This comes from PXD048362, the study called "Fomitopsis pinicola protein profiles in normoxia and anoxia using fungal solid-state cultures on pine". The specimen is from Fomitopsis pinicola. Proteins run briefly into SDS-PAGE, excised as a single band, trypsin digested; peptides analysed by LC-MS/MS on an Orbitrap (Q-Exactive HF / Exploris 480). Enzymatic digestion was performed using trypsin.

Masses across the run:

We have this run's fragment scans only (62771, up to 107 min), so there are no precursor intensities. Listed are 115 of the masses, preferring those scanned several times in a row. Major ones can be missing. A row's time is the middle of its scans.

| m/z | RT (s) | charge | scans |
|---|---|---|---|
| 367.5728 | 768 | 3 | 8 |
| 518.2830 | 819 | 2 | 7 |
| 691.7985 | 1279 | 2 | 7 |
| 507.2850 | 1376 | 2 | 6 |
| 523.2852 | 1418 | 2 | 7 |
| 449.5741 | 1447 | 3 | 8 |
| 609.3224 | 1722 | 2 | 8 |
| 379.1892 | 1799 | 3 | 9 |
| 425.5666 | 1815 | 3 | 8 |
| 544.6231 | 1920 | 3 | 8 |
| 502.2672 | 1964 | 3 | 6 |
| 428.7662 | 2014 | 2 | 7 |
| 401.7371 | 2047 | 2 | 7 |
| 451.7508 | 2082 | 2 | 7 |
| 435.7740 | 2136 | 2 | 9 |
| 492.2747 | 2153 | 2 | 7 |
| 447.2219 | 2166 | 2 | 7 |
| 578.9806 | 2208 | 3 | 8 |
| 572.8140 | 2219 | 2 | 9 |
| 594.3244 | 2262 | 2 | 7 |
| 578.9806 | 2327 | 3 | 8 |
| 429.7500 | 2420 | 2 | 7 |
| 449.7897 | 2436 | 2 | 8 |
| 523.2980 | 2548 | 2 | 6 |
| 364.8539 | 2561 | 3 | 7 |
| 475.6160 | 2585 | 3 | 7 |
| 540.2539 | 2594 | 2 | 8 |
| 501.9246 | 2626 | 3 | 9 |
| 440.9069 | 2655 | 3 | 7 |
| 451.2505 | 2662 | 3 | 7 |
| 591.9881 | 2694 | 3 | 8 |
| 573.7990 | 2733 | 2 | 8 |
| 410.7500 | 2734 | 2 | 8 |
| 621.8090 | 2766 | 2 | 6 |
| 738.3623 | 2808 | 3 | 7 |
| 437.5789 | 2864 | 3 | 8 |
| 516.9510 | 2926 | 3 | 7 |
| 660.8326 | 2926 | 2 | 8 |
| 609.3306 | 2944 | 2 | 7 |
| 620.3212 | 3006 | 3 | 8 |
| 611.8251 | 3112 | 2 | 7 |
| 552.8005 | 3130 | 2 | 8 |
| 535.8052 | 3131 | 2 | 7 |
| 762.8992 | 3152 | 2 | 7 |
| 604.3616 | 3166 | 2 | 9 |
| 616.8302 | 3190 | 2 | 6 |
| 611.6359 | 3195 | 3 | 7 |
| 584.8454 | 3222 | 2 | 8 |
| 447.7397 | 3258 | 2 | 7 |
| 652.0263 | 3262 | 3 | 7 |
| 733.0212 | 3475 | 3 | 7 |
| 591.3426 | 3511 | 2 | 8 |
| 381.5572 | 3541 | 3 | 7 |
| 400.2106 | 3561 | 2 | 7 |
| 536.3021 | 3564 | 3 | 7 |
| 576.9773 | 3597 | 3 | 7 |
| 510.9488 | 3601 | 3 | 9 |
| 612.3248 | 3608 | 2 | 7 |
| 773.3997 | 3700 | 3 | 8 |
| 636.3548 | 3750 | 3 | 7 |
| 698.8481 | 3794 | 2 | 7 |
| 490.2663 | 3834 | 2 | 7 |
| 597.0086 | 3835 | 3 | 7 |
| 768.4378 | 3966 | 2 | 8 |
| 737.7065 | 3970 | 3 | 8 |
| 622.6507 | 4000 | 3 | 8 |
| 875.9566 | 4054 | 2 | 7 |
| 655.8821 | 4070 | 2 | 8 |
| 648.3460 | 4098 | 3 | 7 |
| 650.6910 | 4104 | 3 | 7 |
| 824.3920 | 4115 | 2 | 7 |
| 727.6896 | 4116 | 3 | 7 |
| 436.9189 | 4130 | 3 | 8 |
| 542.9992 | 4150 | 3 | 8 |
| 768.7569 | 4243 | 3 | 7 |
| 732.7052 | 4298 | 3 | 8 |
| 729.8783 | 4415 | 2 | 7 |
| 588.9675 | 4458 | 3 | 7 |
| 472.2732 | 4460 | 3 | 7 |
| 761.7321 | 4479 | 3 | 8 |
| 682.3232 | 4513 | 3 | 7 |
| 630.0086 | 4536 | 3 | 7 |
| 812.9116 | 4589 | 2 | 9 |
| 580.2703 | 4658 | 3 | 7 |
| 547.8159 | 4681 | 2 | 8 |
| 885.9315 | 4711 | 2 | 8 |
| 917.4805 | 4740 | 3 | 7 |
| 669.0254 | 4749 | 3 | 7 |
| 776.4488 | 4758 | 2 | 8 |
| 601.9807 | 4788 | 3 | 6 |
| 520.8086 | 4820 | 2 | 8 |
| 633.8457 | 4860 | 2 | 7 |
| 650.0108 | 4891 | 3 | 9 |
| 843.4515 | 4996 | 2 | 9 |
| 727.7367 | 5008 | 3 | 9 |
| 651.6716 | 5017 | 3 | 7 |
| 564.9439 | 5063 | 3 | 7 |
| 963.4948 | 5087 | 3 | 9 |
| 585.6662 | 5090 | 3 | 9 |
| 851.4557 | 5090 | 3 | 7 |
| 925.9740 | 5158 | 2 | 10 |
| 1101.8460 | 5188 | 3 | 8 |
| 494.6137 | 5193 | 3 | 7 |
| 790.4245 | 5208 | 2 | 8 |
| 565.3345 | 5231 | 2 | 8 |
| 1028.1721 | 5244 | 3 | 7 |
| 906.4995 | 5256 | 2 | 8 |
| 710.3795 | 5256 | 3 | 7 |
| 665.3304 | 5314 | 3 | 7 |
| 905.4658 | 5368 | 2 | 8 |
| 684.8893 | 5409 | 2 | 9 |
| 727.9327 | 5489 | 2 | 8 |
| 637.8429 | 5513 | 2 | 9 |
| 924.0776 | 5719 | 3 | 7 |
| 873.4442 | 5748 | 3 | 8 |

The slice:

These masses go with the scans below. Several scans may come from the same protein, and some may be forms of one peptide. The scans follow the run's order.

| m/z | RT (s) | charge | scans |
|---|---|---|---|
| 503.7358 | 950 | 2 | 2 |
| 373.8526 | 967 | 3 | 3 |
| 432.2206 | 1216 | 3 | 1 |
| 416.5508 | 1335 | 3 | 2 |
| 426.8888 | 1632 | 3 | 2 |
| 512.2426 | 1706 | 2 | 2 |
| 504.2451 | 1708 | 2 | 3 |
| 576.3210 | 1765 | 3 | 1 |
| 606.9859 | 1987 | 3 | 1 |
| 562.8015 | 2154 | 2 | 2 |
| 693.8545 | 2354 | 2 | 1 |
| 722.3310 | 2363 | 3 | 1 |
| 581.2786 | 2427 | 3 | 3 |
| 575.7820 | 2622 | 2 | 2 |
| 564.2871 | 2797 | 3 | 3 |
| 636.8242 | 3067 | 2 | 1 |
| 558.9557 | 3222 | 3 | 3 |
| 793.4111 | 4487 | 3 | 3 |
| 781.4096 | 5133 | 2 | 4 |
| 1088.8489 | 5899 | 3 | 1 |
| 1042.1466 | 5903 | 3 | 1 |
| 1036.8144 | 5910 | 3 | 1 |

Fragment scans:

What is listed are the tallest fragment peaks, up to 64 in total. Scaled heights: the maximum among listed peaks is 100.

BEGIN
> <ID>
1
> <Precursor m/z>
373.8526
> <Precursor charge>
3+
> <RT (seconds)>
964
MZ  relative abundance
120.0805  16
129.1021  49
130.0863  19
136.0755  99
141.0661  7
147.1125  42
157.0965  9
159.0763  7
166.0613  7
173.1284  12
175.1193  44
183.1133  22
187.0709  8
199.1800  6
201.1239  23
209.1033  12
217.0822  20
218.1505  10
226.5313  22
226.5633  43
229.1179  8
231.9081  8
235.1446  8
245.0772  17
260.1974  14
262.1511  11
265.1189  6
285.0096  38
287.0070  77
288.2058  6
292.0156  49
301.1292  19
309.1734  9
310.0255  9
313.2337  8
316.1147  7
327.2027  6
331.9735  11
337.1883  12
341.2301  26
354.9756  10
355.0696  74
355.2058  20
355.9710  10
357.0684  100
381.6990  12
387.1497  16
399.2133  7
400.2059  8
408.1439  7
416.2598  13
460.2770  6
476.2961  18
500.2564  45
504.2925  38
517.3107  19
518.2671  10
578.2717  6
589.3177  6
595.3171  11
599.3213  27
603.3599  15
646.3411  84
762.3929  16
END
Marked peaks: y1 at 175.1193; y2 at 262.1511; y3 at 399.2133; y4 at 500.2564; y5 at 599.3213; y6 at 762.3929; y6++ at 381.6990; b2 at 229.1179; a2 at 201.1239; int. DEY at 408.1439; imm(Y) at 136.0755
Peptide call: IDEYVTHSR (confident, 99%)
Source protein: S-(hydroxymethyl)glutathione dehydrogenase (FOMPIDRAFT_1022702, S8EE42, Fomitopsis schrenkii)

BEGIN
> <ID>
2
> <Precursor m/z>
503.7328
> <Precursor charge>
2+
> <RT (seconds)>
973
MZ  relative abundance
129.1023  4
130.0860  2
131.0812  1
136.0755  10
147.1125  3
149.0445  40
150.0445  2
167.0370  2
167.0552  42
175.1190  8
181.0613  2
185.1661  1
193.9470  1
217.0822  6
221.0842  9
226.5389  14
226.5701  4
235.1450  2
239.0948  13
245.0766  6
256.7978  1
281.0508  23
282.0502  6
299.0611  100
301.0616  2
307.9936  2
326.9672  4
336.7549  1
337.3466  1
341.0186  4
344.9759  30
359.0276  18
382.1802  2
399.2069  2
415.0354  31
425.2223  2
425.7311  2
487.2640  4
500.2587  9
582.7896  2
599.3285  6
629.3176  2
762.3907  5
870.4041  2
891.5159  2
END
Against scan 1, the neutral mass is about 113.08 Da lighter. The peaks in common include that scan's y1, y3, y4, y5 and y6.
Marked peaks: y1 at 175.1190; y3 at 399.2069; y4 at 500.2587; y5 at 599.3285; y6 at 762.3907; b2 at 245.0766; y3-NH3 at 382.1802; a2 at 217.0822; imm(Y) at 136.0755
Peptide call: DEYVTHSR (fairly confident, 85%)
Source protein: S-(hydroxymethyl)glutathione dehydrogenase (FOMPIDRAFT_1022702, S8EE42, Fomitopsis schrenkii)

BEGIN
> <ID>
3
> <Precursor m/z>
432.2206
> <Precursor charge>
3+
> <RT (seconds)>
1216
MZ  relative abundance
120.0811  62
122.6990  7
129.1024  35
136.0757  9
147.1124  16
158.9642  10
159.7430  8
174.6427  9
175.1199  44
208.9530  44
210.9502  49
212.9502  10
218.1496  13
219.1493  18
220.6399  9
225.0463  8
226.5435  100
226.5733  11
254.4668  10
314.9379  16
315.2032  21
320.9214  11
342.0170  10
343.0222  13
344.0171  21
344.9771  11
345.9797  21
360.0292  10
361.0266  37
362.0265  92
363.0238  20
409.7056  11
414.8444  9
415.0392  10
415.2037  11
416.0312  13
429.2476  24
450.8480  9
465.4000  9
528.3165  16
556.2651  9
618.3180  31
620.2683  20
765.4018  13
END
Marked peaks: y1 at 147.1124; y2 at 218.1496; y3 at 315.2032; y4 at 429.2476; y5 at 528.3165; b6 at 620.2683; y1-H2O at 129.1024; imm(F) at 120.0811
Peptide call: KM(ox)GATDFVNPAK (confident, 99%)
Source protein: S-(hydroxymethyl)glutathione dehydrogenase (FOMPIDRAFT_1022702, S8EE42, Fomitopsis schrenkii)

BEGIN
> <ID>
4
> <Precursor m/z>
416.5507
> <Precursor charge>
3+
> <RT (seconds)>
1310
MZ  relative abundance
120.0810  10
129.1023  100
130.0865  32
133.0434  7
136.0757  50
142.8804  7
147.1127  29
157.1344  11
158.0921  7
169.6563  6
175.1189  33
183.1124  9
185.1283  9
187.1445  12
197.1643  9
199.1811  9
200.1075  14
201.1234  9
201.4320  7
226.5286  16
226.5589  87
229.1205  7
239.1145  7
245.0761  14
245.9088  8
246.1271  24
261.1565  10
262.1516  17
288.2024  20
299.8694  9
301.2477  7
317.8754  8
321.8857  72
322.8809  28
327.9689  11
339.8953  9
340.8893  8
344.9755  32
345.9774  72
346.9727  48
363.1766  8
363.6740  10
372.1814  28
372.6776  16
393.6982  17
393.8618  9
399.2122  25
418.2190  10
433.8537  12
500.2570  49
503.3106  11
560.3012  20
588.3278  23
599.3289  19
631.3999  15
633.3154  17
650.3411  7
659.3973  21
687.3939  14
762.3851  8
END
Compared with scan 1, the neutral mass is about 128.09 Da heavier. The peaks in common include that scan's y1, y2, y3, y4, y5 and y6.
Marked peaks: y1 at 175.1189; y2 at 262.1516; y3 at 399.2122; y3++ at 200.1075; y4 at 500.2570; y5 at 599.3289; y6 at 762.3851; y1-NH3 at 158.0921; imm(Y) at 136.0757
Peptide call: KIDEYVTHSR (confident, 99%)
Source protein: S-(hydroxymethyl)glutathione dehydrogenase (FOMPIDRAFT_1022702, S8EE42, Fomitopsis schrenkii)

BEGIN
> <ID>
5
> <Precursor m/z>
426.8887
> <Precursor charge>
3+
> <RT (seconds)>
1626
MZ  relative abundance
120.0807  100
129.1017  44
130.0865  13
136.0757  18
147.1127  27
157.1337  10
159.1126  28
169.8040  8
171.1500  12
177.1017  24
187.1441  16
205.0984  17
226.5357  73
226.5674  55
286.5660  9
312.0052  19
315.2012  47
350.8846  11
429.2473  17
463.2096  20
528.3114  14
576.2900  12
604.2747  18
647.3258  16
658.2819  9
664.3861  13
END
Relative to scan 3, the neutral mass is about 16.00 Da lighter. The peaks in common include scan 3's y1, y3, y4 and y5. Moved by the same mass: scan 3's b6 to 604.2747.
Marked peaks: y1 at 147.1127; y3 at 315.2012; y4 at 429.2473; y5 at 528.3114; b6 at 604.2747; y1-H2O at 129.1017; y1-NH3 at 130.0865; imm(F) at 120.0807
Peptide call: KMGATDFVNPAK (fairly confident, 90%)
Source protein: S-(hydroxymethyl)glutathione dehydrogenase (FOMPIDRAFT_1022702, S8EE42, Fomitopsis schrenkii)

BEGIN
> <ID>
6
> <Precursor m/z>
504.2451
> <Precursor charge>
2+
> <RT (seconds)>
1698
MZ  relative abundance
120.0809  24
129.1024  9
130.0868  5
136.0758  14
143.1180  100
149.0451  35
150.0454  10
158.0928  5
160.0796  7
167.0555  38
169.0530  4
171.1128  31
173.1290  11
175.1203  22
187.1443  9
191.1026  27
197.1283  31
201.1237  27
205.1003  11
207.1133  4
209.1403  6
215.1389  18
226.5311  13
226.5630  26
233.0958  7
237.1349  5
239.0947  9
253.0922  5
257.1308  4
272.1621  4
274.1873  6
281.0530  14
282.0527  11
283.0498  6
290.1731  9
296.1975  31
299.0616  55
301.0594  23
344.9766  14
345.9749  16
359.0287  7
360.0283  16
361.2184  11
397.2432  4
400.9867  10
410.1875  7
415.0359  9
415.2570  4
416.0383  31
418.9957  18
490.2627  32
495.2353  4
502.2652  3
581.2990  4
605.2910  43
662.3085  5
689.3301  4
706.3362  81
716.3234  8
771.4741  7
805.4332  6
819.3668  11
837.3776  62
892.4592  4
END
Marked peaks: y1 at 175.1203; y2 at 274.1873; y3 at 361.2184; y4 at 490.2627; y5 at 605.2910; y6 at 706.3362; y7 at 837.3776; b2 at 171.1128; y1-NH3 at 158.0928; y7-H2O at 819.3668; y7-H2O++ at 410.1875; a2 at 143.1180; p-H2O++ at 495.2353
Peptide call: GLMTDESVR (confident, 99%)
Source protein: S-(hydroxymethyl)glutathione dehydrogenase (FOMPIDRAFT_1022702, S8EE42, Fomitopsis schrenkii)

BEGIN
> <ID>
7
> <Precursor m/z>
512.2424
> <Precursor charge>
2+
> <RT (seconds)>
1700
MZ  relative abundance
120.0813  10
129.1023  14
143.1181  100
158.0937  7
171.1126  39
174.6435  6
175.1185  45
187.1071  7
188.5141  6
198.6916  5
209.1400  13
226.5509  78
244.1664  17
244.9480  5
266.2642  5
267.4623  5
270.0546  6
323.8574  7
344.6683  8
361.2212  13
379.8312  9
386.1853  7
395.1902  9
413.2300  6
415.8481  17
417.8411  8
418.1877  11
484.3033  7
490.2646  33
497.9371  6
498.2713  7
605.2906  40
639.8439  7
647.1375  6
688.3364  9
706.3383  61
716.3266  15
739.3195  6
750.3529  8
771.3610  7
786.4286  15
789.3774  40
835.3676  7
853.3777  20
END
Against scan 6, the neutral mass is about 15.99 Da heavier. Shared peaks include that scan's b2, y1, y3, y4, y5 and y6. Moved by the same mass: that scan's y7 to 853.3777.
Marked peaks: y1 at 175.1185; y3 at 361.2212; y4 at 490.2646; y5 at 605.2906; y6 at 706.3383; y7 at 853.3777; b2 at 171.1126; y1-NH3 at 158.0937; y6-H2O at 688.3364; y6-H2O++ at 344.6683; y7-CH4SO at 789.3774; y7-H2O at 835.3676; y7-H2O++ at 418.1877; a2 at 143.1181; int. SV at 187.1071
Peptide call: GLM(ox)TDESVR (confident, 99%)
Source protein: S-(hydroxymethyl)glutathione dehydrogenase (FOMPIDRAFT_1022702, S8EE42, Fomitopsis schrenkii)

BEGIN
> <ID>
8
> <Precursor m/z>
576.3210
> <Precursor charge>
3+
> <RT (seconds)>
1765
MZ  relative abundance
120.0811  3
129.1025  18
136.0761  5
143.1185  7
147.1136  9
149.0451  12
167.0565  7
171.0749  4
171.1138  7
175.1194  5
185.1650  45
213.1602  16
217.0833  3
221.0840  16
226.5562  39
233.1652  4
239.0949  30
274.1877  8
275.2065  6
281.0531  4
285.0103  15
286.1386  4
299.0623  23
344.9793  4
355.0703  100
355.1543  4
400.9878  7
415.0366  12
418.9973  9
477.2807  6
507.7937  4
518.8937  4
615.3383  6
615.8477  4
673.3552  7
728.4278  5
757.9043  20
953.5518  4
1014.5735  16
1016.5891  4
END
Marked peaks: y1 at 147.1136; y2 at 275.2065; y9 at 1014.5735; y9++ at 507.7937; y11++ at 615.3383; y14++ at 757.9043; b2 at 213.1602; y1-H2O at 129.1025; a2 at 185.1650; int. AVD at 286.1386
Peptide call: VIAVDTNPGKEAWAKK (fairly confident, 90%)
Source protein: S-(hydroxymethyl)glutathione dehydrogenase (FOMPIDRAFT_1022702, S8EE42, Fomitopsis schrenkii)

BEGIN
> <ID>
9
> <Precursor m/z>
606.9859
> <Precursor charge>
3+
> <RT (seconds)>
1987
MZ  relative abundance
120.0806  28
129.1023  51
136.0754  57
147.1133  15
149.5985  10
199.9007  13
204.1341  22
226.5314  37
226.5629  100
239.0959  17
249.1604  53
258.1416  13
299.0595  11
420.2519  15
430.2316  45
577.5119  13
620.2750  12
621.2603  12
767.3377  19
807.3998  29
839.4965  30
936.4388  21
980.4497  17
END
Compared with scan 3, this peptide measures about 524.30 Da heavier. The peaks in common include that scan's b6 and y1. Shifted by that mass: that scan's y3 to 839.4965 (y8 here).
Marked peaks: y1 at 147.1133; y2 at 204.1341; y4 at 430.2316; y8 at 839.4965; y8++ at 420.2519; b6 at 620.2750; b7 at 767.3377; b9 at 980.4497; y1-H2O at 129.1023; imm(F) at 120.0806
Peptide call: KM(ox)GATDFVNPAKLPEGK (fairly confident, 90%)
Source protein: S-(hydroxymethyl)glutathione dehydrogenase (FOMPIDRAFT_1022702, S8EE42, Fomitopsis schrenkii)

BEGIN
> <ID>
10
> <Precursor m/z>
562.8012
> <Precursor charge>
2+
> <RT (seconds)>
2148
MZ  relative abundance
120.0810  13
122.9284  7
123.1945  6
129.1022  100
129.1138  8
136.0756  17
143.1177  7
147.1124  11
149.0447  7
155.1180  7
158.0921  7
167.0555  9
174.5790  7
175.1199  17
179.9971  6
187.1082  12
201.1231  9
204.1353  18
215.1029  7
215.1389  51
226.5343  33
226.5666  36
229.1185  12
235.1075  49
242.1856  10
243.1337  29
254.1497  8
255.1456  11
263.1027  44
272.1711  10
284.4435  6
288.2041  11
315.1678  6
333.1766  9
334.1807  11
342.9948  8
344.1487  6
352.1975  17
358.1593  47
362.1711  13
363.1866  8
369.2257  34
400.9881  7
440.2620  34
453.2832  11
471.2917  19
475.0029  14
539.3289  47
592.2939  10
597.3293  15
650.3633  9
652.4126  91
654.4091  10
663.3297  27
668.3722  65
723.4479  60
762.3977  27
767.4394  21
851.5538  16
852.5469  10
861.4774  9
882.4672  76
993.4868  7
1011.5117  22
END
Marked peaks: y1 at 175.1199; y2 at 272.1711; y3 at 369.2257; y4 at 440.2620; y5 at 539.3289; y6 at 668.3722; y7 at 767.4394; y8 at 882.4672; y9 at 1011.5117; b2 at 243.1337; b3 at 358.1593; y1-NH3 at 158.0921; y2-NH3 at 255.1456; y3-NH3 at 352.1975; y6-H2O at 650.3633; a2 at 215.1389; imm(R) at 129.1138
Peptide call: LEDVEVAPPR (confident, 99%)
Source protein: S-(hydroxymethyl)glutathione dehydrogenase (FOMPIDRAFT_1022702, S8EE42, Fomitopsis schrenkii)
Further peaks fit a co-eluting peptide: DFVVAGTASEK (2+, m/z 562.28): y1 at 147.1124; b2 at 263.1027; b3 at 362.1711; y3 at 363.1866; y6 at 592.2939; y7 at 663.3297; y8 at 762.3977

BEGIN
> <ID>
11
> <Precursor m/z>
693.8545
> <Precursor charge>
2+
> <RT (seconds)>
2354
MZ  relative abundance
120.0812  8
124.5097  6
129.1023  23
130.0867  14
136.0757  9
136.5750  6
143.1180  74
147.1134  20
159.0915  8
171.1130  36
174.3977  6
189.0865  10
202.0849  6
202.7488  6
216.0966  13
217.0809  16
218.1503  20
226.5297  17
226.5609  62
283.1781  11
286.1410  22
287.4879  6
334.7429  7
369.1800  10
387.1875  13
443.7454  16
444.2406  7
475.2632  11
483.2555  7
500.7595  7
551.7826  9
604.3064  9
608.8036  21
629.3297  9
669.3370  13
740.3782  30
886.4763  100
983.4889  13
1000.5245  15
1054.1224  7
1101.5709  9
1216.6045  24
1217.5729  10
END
Marked peaks: y1 at 147.1134; y2 at 218.1503; y4 at 475.2632; y5 at 604.3064; y8 at 886.4763; y8++ at 443.7454; y9 at 1000.5245; y9++ at 500.7595; y10 at 1101.5709; y11 at 1216.6045; y11++ at 608.8036; b2 at 171.1130; b3 at 286.1410; b4 at 387.1875; b10 at 983.4889; y1-H2O at 129.1023; y1-NH3 at 130.0867; b4-H2O at 369.1800; a2 at 143.1180; int. DT-CO at 189.0865; int. TN at 216.0966; int. DT at 217.0809; int. PGK at 283.1781; int. PGKEA at 483.2555; int. PGKEAW at 669.3370; imm(W) at 159.0915
Peptide call: AVDTNPGKEAWAK (confident, 99%)
Source protein: S-(hydroxymethyl)glutathione dehydrogenase (FOMPIDRAFT_1022702, S8EE42, Fomitopsis schrenkii)

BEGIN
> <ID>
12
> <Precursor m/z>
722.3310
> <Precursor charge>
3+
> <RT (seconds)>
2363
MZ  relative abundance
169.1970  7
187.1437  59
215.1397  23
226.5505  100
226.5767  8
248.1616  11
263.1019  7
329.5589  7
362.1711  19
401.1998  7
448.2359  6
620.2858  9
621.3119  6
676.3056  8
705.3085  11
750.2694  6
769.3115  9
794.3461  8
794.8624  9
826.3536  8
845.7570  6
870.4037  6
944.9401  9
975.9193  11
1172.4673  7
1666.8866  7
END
Marked peaks: y3 at 448.2359; y5 at 620.2858; y11++ at 676.3056; y14++ at 826.3536; y17++ at 975.9193; b2 at 215.1397; b4 at 401.1998; a2 at 187.1437
Peptide call: TLADINEGFGDM(ox)HKGDC(cam)IR (fairly confident, 90%)
Source protein: S-(hydroxymethyl)glutathione dehydrogenase (FOMPIDRAFT_1022702, S8EE42, Fomitopsis schrenkii)

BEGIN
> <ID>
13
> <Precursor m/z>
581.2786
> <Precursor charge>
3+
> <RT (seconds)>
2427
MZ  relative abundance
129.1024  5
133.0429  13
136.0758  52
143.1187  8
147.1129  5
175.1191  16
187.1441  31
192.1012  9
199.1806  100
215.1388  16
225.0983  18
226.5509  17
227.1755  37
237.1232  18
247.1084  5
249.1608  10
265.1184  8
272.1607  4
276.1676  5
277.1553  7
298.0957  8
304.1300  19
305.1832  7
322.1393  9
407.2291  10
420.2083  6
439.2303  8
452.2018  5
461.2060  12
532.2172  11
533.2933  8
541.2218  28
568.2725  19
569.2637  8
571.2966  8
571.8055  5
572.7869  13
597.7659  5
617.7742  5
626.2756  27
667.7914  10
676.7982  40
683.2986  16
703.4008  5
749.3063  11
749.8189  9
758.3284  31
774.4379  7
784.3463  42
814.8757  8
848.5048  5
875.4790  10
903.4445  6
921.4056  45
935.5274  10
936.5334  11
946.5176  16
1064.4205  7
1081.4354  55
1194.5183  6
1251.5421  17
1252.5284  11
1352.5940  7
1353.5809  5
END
Marked peaks: y1 at 175.1191; y2 at 276.1676; y3 at 439.2303; y4 at 568.2725; y5 at 683.2986; y6 at 784.3463; y7 at 921.4056; y7++ at 461.2060; y8 at 1081.4354; y8++ at 541.2218; y9 at 1194.5183; y9++ at 597.7659; y10 at 1251.5421; y10++ at 626.2756; y11 at 1352.5940; y11++ at 676.7982; y12++ at 758.3284; y13++ at 814.8757; b2 at 227.1755; y7-H2O++ at 452.2018; y8-H2O++ at 532.2172; y11-H2O++ at 667.7914; y12-NH3++ at 749.8189; a2 at 199.1806; int. YT-CO at 237.1232; int. YT-H2O at 247.1084; int. LY-CO at 249.1608; int. YT at 265.1184; int. TGI at 272.1607; int. LY at 277.1553; int. C(cam)H at 298.0957; int. YTG-H2O at 304.1300; int. YTG at 322.1393; imm(C(cam)) at 133.0429; imm(Y) at 136.0758
Peptide call: ILYTGIC(cam)HTDEYTR (confident, 99%)
Source protein: S-(hydroxymethyl)glutathione dehydrogenase (FOMPIDRAFT_1022702, S8EE42, Fomitopsis schrenkii)
Further peaks fit a co-eluting peptide: TLATAAVDATVK (2+, m/z 580.83): y1 at 147.1129; b2 at 215.1388; y5 at 533.2933; y7 at 703.4008; y8 at 774.4379; y9 at 875.4790; y10 at 946.5176

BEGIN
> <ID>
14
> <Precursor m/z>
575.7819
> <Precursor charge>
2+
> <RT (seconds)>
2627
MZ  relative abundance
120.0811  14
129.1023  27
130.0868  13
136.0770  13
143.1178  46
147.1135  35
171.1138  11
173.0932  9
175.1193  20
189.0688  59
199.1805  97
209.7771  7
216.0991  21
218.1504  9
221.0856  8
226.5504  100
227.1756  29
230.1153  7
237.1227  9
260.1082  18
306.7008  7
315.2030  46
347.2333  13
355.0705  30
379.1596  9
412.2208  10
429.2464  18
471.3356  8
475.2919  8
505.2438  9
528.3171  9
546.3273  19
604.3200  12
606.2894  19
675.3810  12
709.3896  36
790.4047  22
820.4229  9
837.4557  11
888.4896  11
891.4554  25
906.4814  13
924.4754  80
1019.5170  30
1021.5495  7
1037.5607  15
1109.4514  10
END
Relative to scan 5, the neutral mass is about 128.10 Da lighter. Recurring here: scan 5's y1, y3, y4 and y5.
Marked peaks: y1 at 147.1135; y2 at 218.1504; y3 at 315.2030; y4 at 429.2464; y5 at 528.3171; y6 at 675.3810; y7 at 790.4047; y8 at 891.4554; y10 at 1019.5170; b2 at 189.0688; b3 at 260.1082; y1-H2O at 129.1023; y1-NH3 at 130.0868; y4-NH3 at 412.2208; int. GAT at 230.1153; imm(F) at 120.0811
Peptide call: MGATDFVNPAK (confident, 99%)
Source protein: S-(hydroxymethyl)glutathione dehydrogenase (FOMPIDRAFT_1022702, S8EE42, Fomitopsis schrenkii)
Further peaks fit a co-eluting peptide: LLSQYAQSLK (2+, m/z 575.83): b2 at 227.1756; y4 at 475.2919; y5 at 546.3273; y6 at 709.3896; y8 at 924.4754; y9 at 1037.5607

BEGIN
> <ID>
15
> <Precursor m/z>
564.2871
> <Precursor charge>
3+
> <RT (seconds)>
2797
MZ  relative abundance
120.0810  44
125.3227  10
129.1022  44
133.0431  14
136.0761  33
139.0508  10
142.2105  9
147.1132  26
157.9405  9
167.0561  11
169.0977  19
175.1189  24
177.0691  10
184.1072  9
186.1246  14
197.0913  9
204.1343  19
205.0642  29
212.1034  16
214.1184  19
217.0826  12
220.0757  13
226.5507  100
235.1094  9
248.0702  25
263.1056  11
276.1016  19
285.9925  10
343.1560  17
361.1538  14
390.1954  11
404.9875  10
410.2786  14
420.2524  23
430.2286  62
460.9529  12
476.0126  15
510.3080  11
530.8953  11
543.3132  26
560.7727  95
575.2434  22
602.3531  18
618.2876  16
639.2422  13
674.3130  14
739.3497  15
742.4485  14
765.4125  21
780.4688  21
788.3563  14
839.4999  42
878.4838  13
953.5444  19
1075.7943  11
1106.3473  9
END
Against scan 9, this peptide measures about 128.10 Da lighter. Shared peaks include scan 9's y1, y2, y4, y8 and y8++. Shifted by that mass: scan 9's b7 to 639.2422 (b6 here).
Marked peaks: y1 at 147.1132; y2 at 204.1343; y4 at 430.2286; y5 at 543.3132; y7 at 742.4485; y8 at 839.4999; y8++ at 420.2524; y9 at 953.5444; b2 at 205.0642; b3 at 276.1016; b6 at 639.2422; y1-H2O at 129.1022; y2-H2O at 186.1246; b3-CH4SO at 212.1034; b6-CH4SO at 575.2434; b7-CH4SO at 674.3130; b8-CH4SO at 788.3563; a2 at 177.0691; int. PAKL at 410.2786; imm(F) at 120.0810
Peptide call: M(ox)GATDFVNPAKLPEGK (confident, 99%)
Source protein: S-(hydroxymethyl)glutathione dehydrogenase (FOMPIDRAFT_1022702, S8EE42, Fomitopsis schrenkii)
Further peaks fit a co-eluting peptide: C(cam)SLYLVDGAK (2+, m/z 563.28): b2 at 248.0702; b3 at 361.1538; y4 at 390.1954; y6 at 602.3531; y7 at 765.4125

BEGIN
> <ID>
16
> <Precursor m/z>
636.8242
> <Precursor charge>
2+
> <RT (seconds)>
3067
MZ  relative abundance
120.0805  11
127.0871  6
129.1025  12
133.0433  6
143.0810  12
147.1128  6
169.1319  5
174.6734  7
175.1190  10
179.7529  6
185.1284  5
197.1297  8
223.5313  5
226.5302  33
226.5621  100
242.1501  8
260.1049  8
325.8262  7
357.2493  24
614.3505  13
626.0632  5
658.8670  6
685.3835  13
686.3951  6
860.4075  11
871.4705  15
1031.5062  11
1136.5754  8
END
Marked peaks: y1 at 147.1128; y3 at 357.2493; y6 at 614.3505; y7 at 685.3835; y8 at 871.4705; y9 at 1031.5062; b2 at 143.0810; b3 at 242.1501; y1-H2O at 129.1025; imm(C(cam)) at 133.0433
Peptide call: AAVC(cam)WAAGEPLK (confident, 99%)
Source protein: S-(hydroxymethyl)glutathione dehydrogenase (FOMPIDRAFT_1022702, S8EE42, Fomitopsis schrenkii)

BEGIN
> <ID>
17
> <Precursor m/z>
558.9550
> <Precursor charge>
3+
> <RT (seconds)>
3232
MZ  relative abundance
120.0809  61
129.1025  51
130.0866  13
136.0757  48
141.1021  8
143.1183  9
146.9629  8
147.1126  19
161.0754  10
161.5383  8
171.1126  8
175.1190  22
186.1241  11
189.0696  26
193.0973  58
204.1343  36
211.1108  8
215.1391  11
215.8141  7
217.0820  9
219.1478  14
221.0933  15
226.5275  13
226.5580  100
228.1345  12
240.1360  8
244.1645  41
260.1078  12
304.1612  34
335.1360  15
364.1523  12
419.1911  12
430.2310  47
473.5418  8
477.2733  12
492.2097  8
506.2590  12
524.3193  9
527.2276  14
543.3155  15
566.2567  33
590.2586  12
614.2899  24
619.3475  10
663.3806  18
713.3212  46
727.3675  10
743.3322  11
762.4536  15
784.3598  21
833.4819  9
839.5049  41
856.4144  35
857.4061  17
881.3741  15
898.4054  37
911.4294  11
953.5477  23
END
Compared with scan 15, this peptide measures about 16.00 Da lighter. The peaks in common include that scan's y1, y2, y4, y5, y8 and y9. Moved by the same mass: that scan's b2 to 189.0696, b3 to 260.1078.
Marked peaks: y1 at 147.1126; y2 at 204.1343; y4 at 430.2310; y5 at 543.3155; y8 at 839.5049; y9 at 953.5477; y9++ at 477.2733; b2 at 189.0696; b3 at 260.1078; y1-H2O at 129.1025; y1-NH3 at 130.0866; y2-H2O at 186.1241; b14-H2O++ at 727.3675; a2 at 161.0754; int. TDF at 364.1523; imm(F) at 120.0809
Peptide call: MGATDFVNPAKLPEGK (confident, 99%)
Source protein: S-(hydroxymethyl)glutathione dehydrogenase (FOMPIDRAFT_1022702, S8EE42, Fomitopsis schrenkii)
Further peaks fit a co-eluting peptide: GYNAFFDER (2+, m/z 559.75): y1 at 175.1190; b2 at 221.0933; y2 at 304.1612; b3 at 335.1360; y3 at 419.1911; y4 at 566.2567; y6 at 784.3598; y7 at 898.4054

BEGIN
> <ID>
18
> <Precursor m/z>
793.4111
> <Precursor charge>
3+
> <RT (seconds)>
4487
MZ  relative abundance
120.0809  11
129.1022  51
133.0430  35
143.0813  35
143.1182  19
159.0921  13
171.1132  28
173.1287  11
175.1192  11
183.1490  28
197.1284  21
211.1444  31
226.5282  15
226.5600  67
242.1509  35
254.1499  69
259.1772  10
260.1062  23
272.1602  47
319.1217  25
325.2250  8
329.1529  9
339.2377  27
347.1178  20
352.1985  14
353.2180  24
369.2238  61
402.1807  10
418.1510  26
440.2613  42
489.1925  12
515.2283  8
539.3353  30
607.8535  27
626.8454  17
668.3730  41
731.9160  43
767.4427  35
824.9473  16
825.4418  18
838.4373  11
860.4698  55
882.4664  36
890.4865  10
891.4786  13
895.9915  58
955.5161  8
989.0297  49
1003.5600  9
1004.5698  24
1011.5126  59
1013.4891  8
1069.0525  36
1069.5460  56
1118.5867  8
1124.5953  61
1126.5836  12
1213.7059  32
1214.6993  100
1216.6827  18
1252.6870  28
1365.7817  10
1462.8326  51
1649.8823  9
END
Against scan 16, the neutral mass is about 1105.58 Da heavier. Shared peaks include scan 16's b2 and b3. Moved by the same mass: that scan's y1 to 1252.6870 (y11 here), y3 to 1462.8326 (y13 here).
Marked peaks: y1 at 175.1192; y3 at 369.2238; y4 at 440.2613; y5 at 539.3353; y6 at 668.3730; y7 at 767.4427; y8 at 882.4664; y9 at 1011.5126; y10 at 1124.5953; y11 at 1252.6870; y11++ at 626.8454; y12 at 1365.7817; y13 at 1462.8326; y13++ at 731.9160; y15++ at 824.9473; y16++ at 860.4698; y17++ at 895.9915; y18++ at 989.0297; y19++ at 1069.0525; y20++ at 1118.5867; b2 at 143.0813; b3 at 242.1509; b4 at 402.1807; y3-NH3 at 352.1985; int. AV-CO at 143.1182; int. AV at 171.1132; int. PL-CO at 183.1490; int. PL at 211.1444; int. VC(cam) at 260.1062; int. C(cam)W-CO at 319.1217; int. PLK at 339.2377; int. C(cam)W at 347.1178; int. C(cam)WAA at 489.1925; imm(C(cam)) at 133.0430; imm(W) at 159.0921; y15++ 13C at 825.4418; y19++ 13C at 1069.5460
Peptide call: AAVC(cam)WAAGEPLKLEDVEVAPPR (confident, 99%)
Source protein: S-(hydroxymethyl)glutathione dehydrogenase (FOMPIDRAFT_1022702, S8EE42, Fomitopsis schrenkii)

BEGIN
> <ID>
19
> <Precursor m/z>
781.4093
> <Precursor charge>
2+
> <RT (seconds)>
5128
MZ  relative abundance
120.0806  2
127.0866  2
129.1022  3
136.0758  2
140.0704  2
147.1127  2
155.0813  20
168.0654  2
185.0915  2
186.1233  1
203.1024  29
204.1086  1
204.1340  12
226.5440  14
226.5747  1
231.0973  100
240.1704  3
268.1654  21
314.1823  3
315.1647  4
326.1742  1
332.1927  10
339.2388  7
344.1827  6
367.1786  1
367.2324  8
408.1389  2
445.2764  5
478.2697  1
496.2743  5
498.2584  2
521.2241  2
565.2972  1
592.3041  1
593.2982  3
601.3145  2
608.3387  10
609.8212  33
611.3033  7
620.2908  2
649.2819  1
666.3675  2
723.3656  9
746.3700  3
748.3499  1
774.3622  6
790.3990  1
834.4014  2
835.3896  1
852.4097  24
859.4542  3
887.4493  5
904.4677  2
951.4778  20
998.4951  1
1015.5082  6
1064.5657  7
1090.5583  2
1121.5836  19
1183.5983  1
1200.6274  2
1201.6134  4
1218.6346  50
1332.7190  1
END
Marked peaks: y1 at 147.1127; y2 at 204.1340; y3 at 332.1927; y4 at 445.2764; y5 at 608.3387; y6 at 723.3656; y7 at 852.4097; y8 at 951.4778; y9 at 1064.5657; y10 at 1121.5836; y11 at 1218.6346; y11++ at 609.8212; y12++ at 666.3675; b2 at 231.0973; b3 at 344.1827; b5 at 498.2584; y1-H2O at 129.1022; y2-H2O at 186.1233; y3-H2O at 314.1823; y3-NH3 at 315.1647; y7-H2O at 834.4014; y7-NH3 at 835.3896; y11-H2O at 1200.6274; y11-NH3 at 1201.6134; b3-H2O at 326.1742; a2 at 203.1024; int. PG-CO at 127.0866; int. PG at 155.0813; int. IPG at 268.1654; int. PGLV at 367.2324; int. EDY at 408.1389; int. PGLVE at 496.2743; int. EDYL at 521.2241; int. PGLVED at 611.3033; imm(Y) at 136.0758
Peptide call: TEIPGLVEDYLQGK (confident, 99%)
Source protein: S-(hydroxymethyl)glutathione dehydrogenase (FOMPIDRAFT_1022702, S8EE42, Fomitopsis schrenkii)

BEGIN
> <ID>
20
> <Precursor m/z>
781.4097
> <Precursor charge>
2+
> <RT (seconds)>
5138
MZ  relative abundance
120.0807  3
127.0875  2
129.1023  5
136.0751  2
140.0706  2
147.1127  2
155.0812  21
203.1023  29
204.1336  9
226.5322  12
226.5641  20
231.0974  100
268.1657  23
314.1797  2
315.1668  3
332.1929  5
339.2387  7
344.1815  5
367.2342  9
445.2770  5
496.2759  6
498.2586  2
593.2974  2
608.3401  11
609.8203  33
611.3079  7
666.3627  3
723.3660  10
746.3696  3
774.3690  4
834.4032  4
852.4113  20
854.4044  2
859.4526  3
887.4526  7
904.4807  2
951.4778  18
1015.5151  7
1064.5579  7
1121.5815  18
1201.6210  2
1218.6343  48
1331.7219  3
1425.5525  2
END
Same precursor as scan 19 and at about the same time. The peaks in common include that scan's y6, y7, y8, y9, y10, y11, y11++ and y12++.
Marked peaks: y1 at 147.1127; y2 at 204.1336; y3 at 332.1929; y4 at 445.2770; y5 at 608.3401; y6 at 723.3660; y7 at 852.4113; y8 at 951.4778; y9 at 1064.5579; y10 at 1121.5815; y11 at 1218.6343; y11++ at 609.8203; y12 at 1331.7219; y12++ at 666.3627; b2 at 231.0974; b3 at 344.1815; b5 at 498.2586; y1-H2O at 129.1023; y3-H2O at 314.1797; y3-NH3 at 315.1668; y7-H2O at 834.4032; a2 at 203.1023; int. PG-CO at 127.0875; int. PG at 155.0812; int. IPG at 268.1657; int. PGLV at 367.2342; int. PGLVE at 496.2759; int. PGLVED at 611.3079; imm(Y) at 136.0751
Peptide call: TEIPGLVEDYLQGK (confident, 99%)
Source protein: S-(hydroxymethyl)glutathione dehydrogenase (FOMPIDRAFT_1022702, S8EE42, Fomitopsis schrenkii)

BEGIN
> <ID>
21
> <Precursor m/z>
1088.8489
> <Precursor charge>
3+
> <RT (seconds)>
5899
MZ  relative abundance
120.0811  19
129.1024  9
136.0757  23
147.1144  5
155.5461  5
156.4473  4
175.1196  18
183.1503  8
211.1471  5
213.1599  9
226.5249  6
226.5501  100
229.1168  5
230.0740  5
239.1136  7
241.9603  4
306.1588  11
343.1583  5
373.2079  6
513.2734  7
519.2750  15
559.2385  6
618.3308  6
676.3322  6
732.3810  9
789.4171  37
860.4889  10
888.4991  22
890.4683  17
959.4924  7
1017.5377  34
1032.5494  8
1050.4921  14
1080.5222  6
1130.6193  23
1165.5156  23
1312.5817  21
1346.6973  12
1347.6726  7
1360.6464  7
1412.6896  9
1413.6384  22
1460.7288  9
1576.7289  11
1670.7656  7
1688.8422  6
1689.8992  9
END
Marked peaks: y1 at 175.1196; y2 at 306.1588; y4 at 519.2750; y5 at 618.3308; y6 at 732.3810; y8 at 890.4683; y9 at 1050.4921; y10 at 1165.5156; y11 at 1312.5817; y12 at 1413.6384; b4 at 513.2734; b5 at 676.3322; b6 at 789.4171; b7 at 888.4991; b8 at 1017.5377; b9 at 1130.6193; b11 at 1346.6973; b13 at 1460.7288; b15 at 1688.8422; int. LV at 213.1599; int. VE at 229.1168; imm(F) at 120.0811; imm(Y) at 136.0757
Peptide call: RIQDYLVEITDGGLDYTFDC(cam)TGNVNVMR (confident, 99%)
Source protein: S-(hydroxymethyl)glutathione dehydrogenase (FOMPIDRAFT_1022702, S8EE42, Fomitopsis schrenkii)

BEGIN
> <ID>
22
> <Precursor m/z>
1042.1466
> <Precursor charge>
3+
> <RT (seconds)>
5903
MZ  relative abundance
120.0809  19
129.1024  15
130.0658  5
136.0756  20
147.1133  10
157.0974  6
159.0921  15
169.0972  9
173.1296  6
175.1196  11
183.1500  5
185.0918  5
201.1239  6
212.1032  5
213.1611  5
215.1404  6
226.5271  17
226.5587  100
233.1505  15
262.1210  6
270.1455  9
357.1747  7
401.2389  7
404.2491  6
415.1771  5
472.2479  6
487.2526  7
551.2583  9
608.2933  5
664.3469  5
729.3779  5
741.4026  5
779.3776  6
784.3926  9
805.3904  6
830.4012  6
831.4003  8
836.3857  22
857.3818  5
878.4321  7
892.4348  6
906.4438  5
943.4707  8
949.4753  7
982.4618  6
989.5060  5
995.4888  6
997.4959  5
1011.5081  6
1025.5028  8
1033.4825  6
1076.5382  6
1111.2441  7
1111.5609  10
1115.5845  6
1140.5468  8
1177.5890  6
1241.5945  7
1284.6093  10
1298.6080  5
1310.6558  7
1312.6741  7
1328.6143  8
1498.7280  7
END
Marked peaks: y1 at 175.1196; y7 at 805.3904; y8 at 906.4438; b3 at 357.1747; y7-CH4SO at 741.4026; imm(F) at 120.0809; imm(Y) at 136.0756
Peptide call: IQDYLVEITDGGLDYTFDC(cam)TGNVNVM(ox)R (tentative, 60%)
Source protein: S-(hydroxymethyl)glutathione dehydrogenase (FOMPIDRAFT_1022702, S8EE42, Fomitopsis schrenkii), if the peptide is right

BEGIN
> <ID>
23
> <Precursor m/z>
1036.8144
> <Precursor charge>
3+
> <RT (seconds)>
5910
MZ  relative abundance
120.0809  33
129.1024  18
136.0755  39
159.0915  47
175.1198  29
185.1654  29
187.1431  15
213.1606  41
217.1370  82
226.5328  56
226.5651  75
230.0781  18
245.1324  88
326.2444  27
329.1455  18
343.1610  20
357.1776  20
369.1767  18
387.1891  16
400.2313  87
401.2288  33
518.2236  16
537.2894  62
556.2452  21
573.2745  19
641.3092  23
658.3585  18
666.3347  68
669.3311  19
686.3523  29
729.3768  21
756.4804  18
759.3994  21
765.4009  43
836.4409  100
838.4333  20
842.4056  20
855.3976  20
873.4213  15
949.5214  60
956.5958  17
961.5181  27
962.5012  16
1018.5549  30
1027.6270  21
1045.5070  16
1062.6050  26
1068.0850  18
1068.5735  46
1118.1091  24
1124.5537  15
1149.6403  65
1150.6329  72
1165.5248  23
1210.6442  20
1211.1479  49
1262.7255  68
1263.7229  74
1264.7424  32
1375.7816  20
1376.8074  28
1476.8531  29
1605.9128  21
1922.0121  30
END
Compared with scan 21, this peptide measures about 156.10 Da lighter. The peaks in common include scan 21's y1 and y10. Moved by the same mass: scan 21's b4 to 357.1776 (b3 here).
Marked peaks: y1 at 175.1198; y10 at 1165.5248; b3 at 357.1776; y8-NH3 at 873.4213; imm(F) at 120.0809; imm(Y) at 136.0755
Peptide call: IQDYLVEITDGGLDYTFDC(cam)TGNVNVMR (tentative, 60%)
Source protein: S-(hydroxymethyl)glutathione dehydrogenase (FOMPIDRAFT_1022702, S8EE42, Fomitopsis schrenkii), if the peptide is right

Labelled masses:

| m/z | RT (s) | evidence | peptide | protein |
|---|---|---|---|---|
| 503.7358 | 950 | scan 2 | DEYVTHSR | S-(hydroxymethyl)glutathione dehydrogenase (S8EE42) |
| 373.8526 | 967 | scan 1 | IDEYVTHSR | S-(hydroxymethyl)glutathione dehydrogenase (S8EE42) |
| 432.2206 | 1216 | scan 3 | KM(ox)GATDFVNPAK | S-(hydroxymethyl)glutathione dehydrogenase (S8EE42) |
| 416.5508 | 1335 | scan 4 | KIDEYVTHSR | S-(hydroxymethyl)glutathione dehydrogenase (S8EE42) |
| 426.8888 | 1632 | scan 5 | KMGATDFVNPAK | S-(hydroxymethyl)glutathione dehydrogenase (S8EE42) |
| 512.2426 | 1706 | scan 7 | GLM(ox)TDESVR | S-(hydroxymethyl)glutathione dehydrogenase (S8EE42) |
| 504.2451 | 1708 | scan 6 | GLMTDESVR | S-(hydroxymethyl)glutathione dehydrogenase (S8EE42) |
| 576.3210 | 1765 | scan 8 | VIAVDTNPGKEAWAKK | S-(hydroxymethyl)glutathione dehydrogenase (S8EE42) |
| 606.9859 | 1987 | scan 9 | KM(ox)GATDFVNPAKLPEGK | S-(hydroxymethyl)glutathione dehydrogenase (S8EE42) |
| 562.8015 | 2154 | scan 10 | LEDVEVAPPR | S-(hydroxymethyl)glutathione dehydrogenase (S8EE42) |
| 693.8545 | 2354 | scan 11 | AVDTNPGKEAWAK | S-(hydroxymethyl)glutathione dehydrogenase (S8EE42) |
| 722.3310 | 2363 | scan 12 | TLADINEGFGDM(ox)HKGDC(cam)IR | S-(hydroxymethyl)glutathione dehydrogenase (S8EE42) |
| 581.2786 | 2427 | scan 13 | ILYTGIC(cam)HTDEYTR | S-(hydroxymethyl)glutathione dehydrogenase (S8EE42) |
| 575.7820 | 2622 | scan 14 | MGATDFVNPAK | S-(hydroxymethyl)glutathione dehydrogenase (S8EE42) |
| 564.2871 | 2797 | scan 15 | M(ox)GATDFVNPAKLPEGK | S-(hydroxymethyl)glutathione dehydrogenase (S8EE42) |
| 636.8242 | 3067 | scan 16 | AAVC(cam)WAAGEPLK | S-(hydroxymethyl)glutathione dehydrogenase (S8EE42) |
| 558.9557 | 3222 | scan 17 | MGATDFVNPAKLPEGK | S-(hydroxymethyl)glutathione dehydrogenase (S8EE42) |
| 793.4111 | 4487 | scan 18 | AAVC(cam)WAAGEPLKLEDVEVAPPR | S-(hydroxymethyl)glutathione dehydrogenase (S8EE42) |
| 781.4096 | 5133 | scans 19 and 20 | TEIPGLVEDYLQGK | S-(hydroxymethyl)glutathione dehydrogenase (S8EE42) |
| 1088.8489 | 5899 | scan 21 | RIQDYLVEITDGGLDYTFDC(cam)TGNVNVMR | S-(hydroxymethyl)glutathione dehydrogenase (S8EE42) |
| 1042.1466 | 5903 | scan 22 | IQDYLVEITDGGLDYTFDC(cam)TGNVNVM(ox)R (uncertain) | S-(hydroxymethyl)glutathione dehydrogenase (S8EE42), if the peptide is right |
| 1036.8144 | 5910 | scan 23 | IQDYLVEITDGGLDYTFDC(cam)TGNVNVMR (uncertain) | S-(hydroxymethyl)glutathione dehydrogenase (S8EE42), if the peptide is right |

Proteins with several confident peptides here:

- Scans 1, 2, 3, 4, 5, 6, 7, 8, 9, 10, 11, 12, 13, 14, 15, 16, 17, 18, 19, 20 and 21: 17 peptides of S-(hydroxymethyl)glutathione dehydrogenase (FOMPIDRAFT_1022702, S8EE42, Fomitopsis schrenkii). These scans cover residues 12-33, 41-54, 123-131, 220-279, 329-342 and 344-372 of its 378 residues. Scans 22 and 23 may belong here too.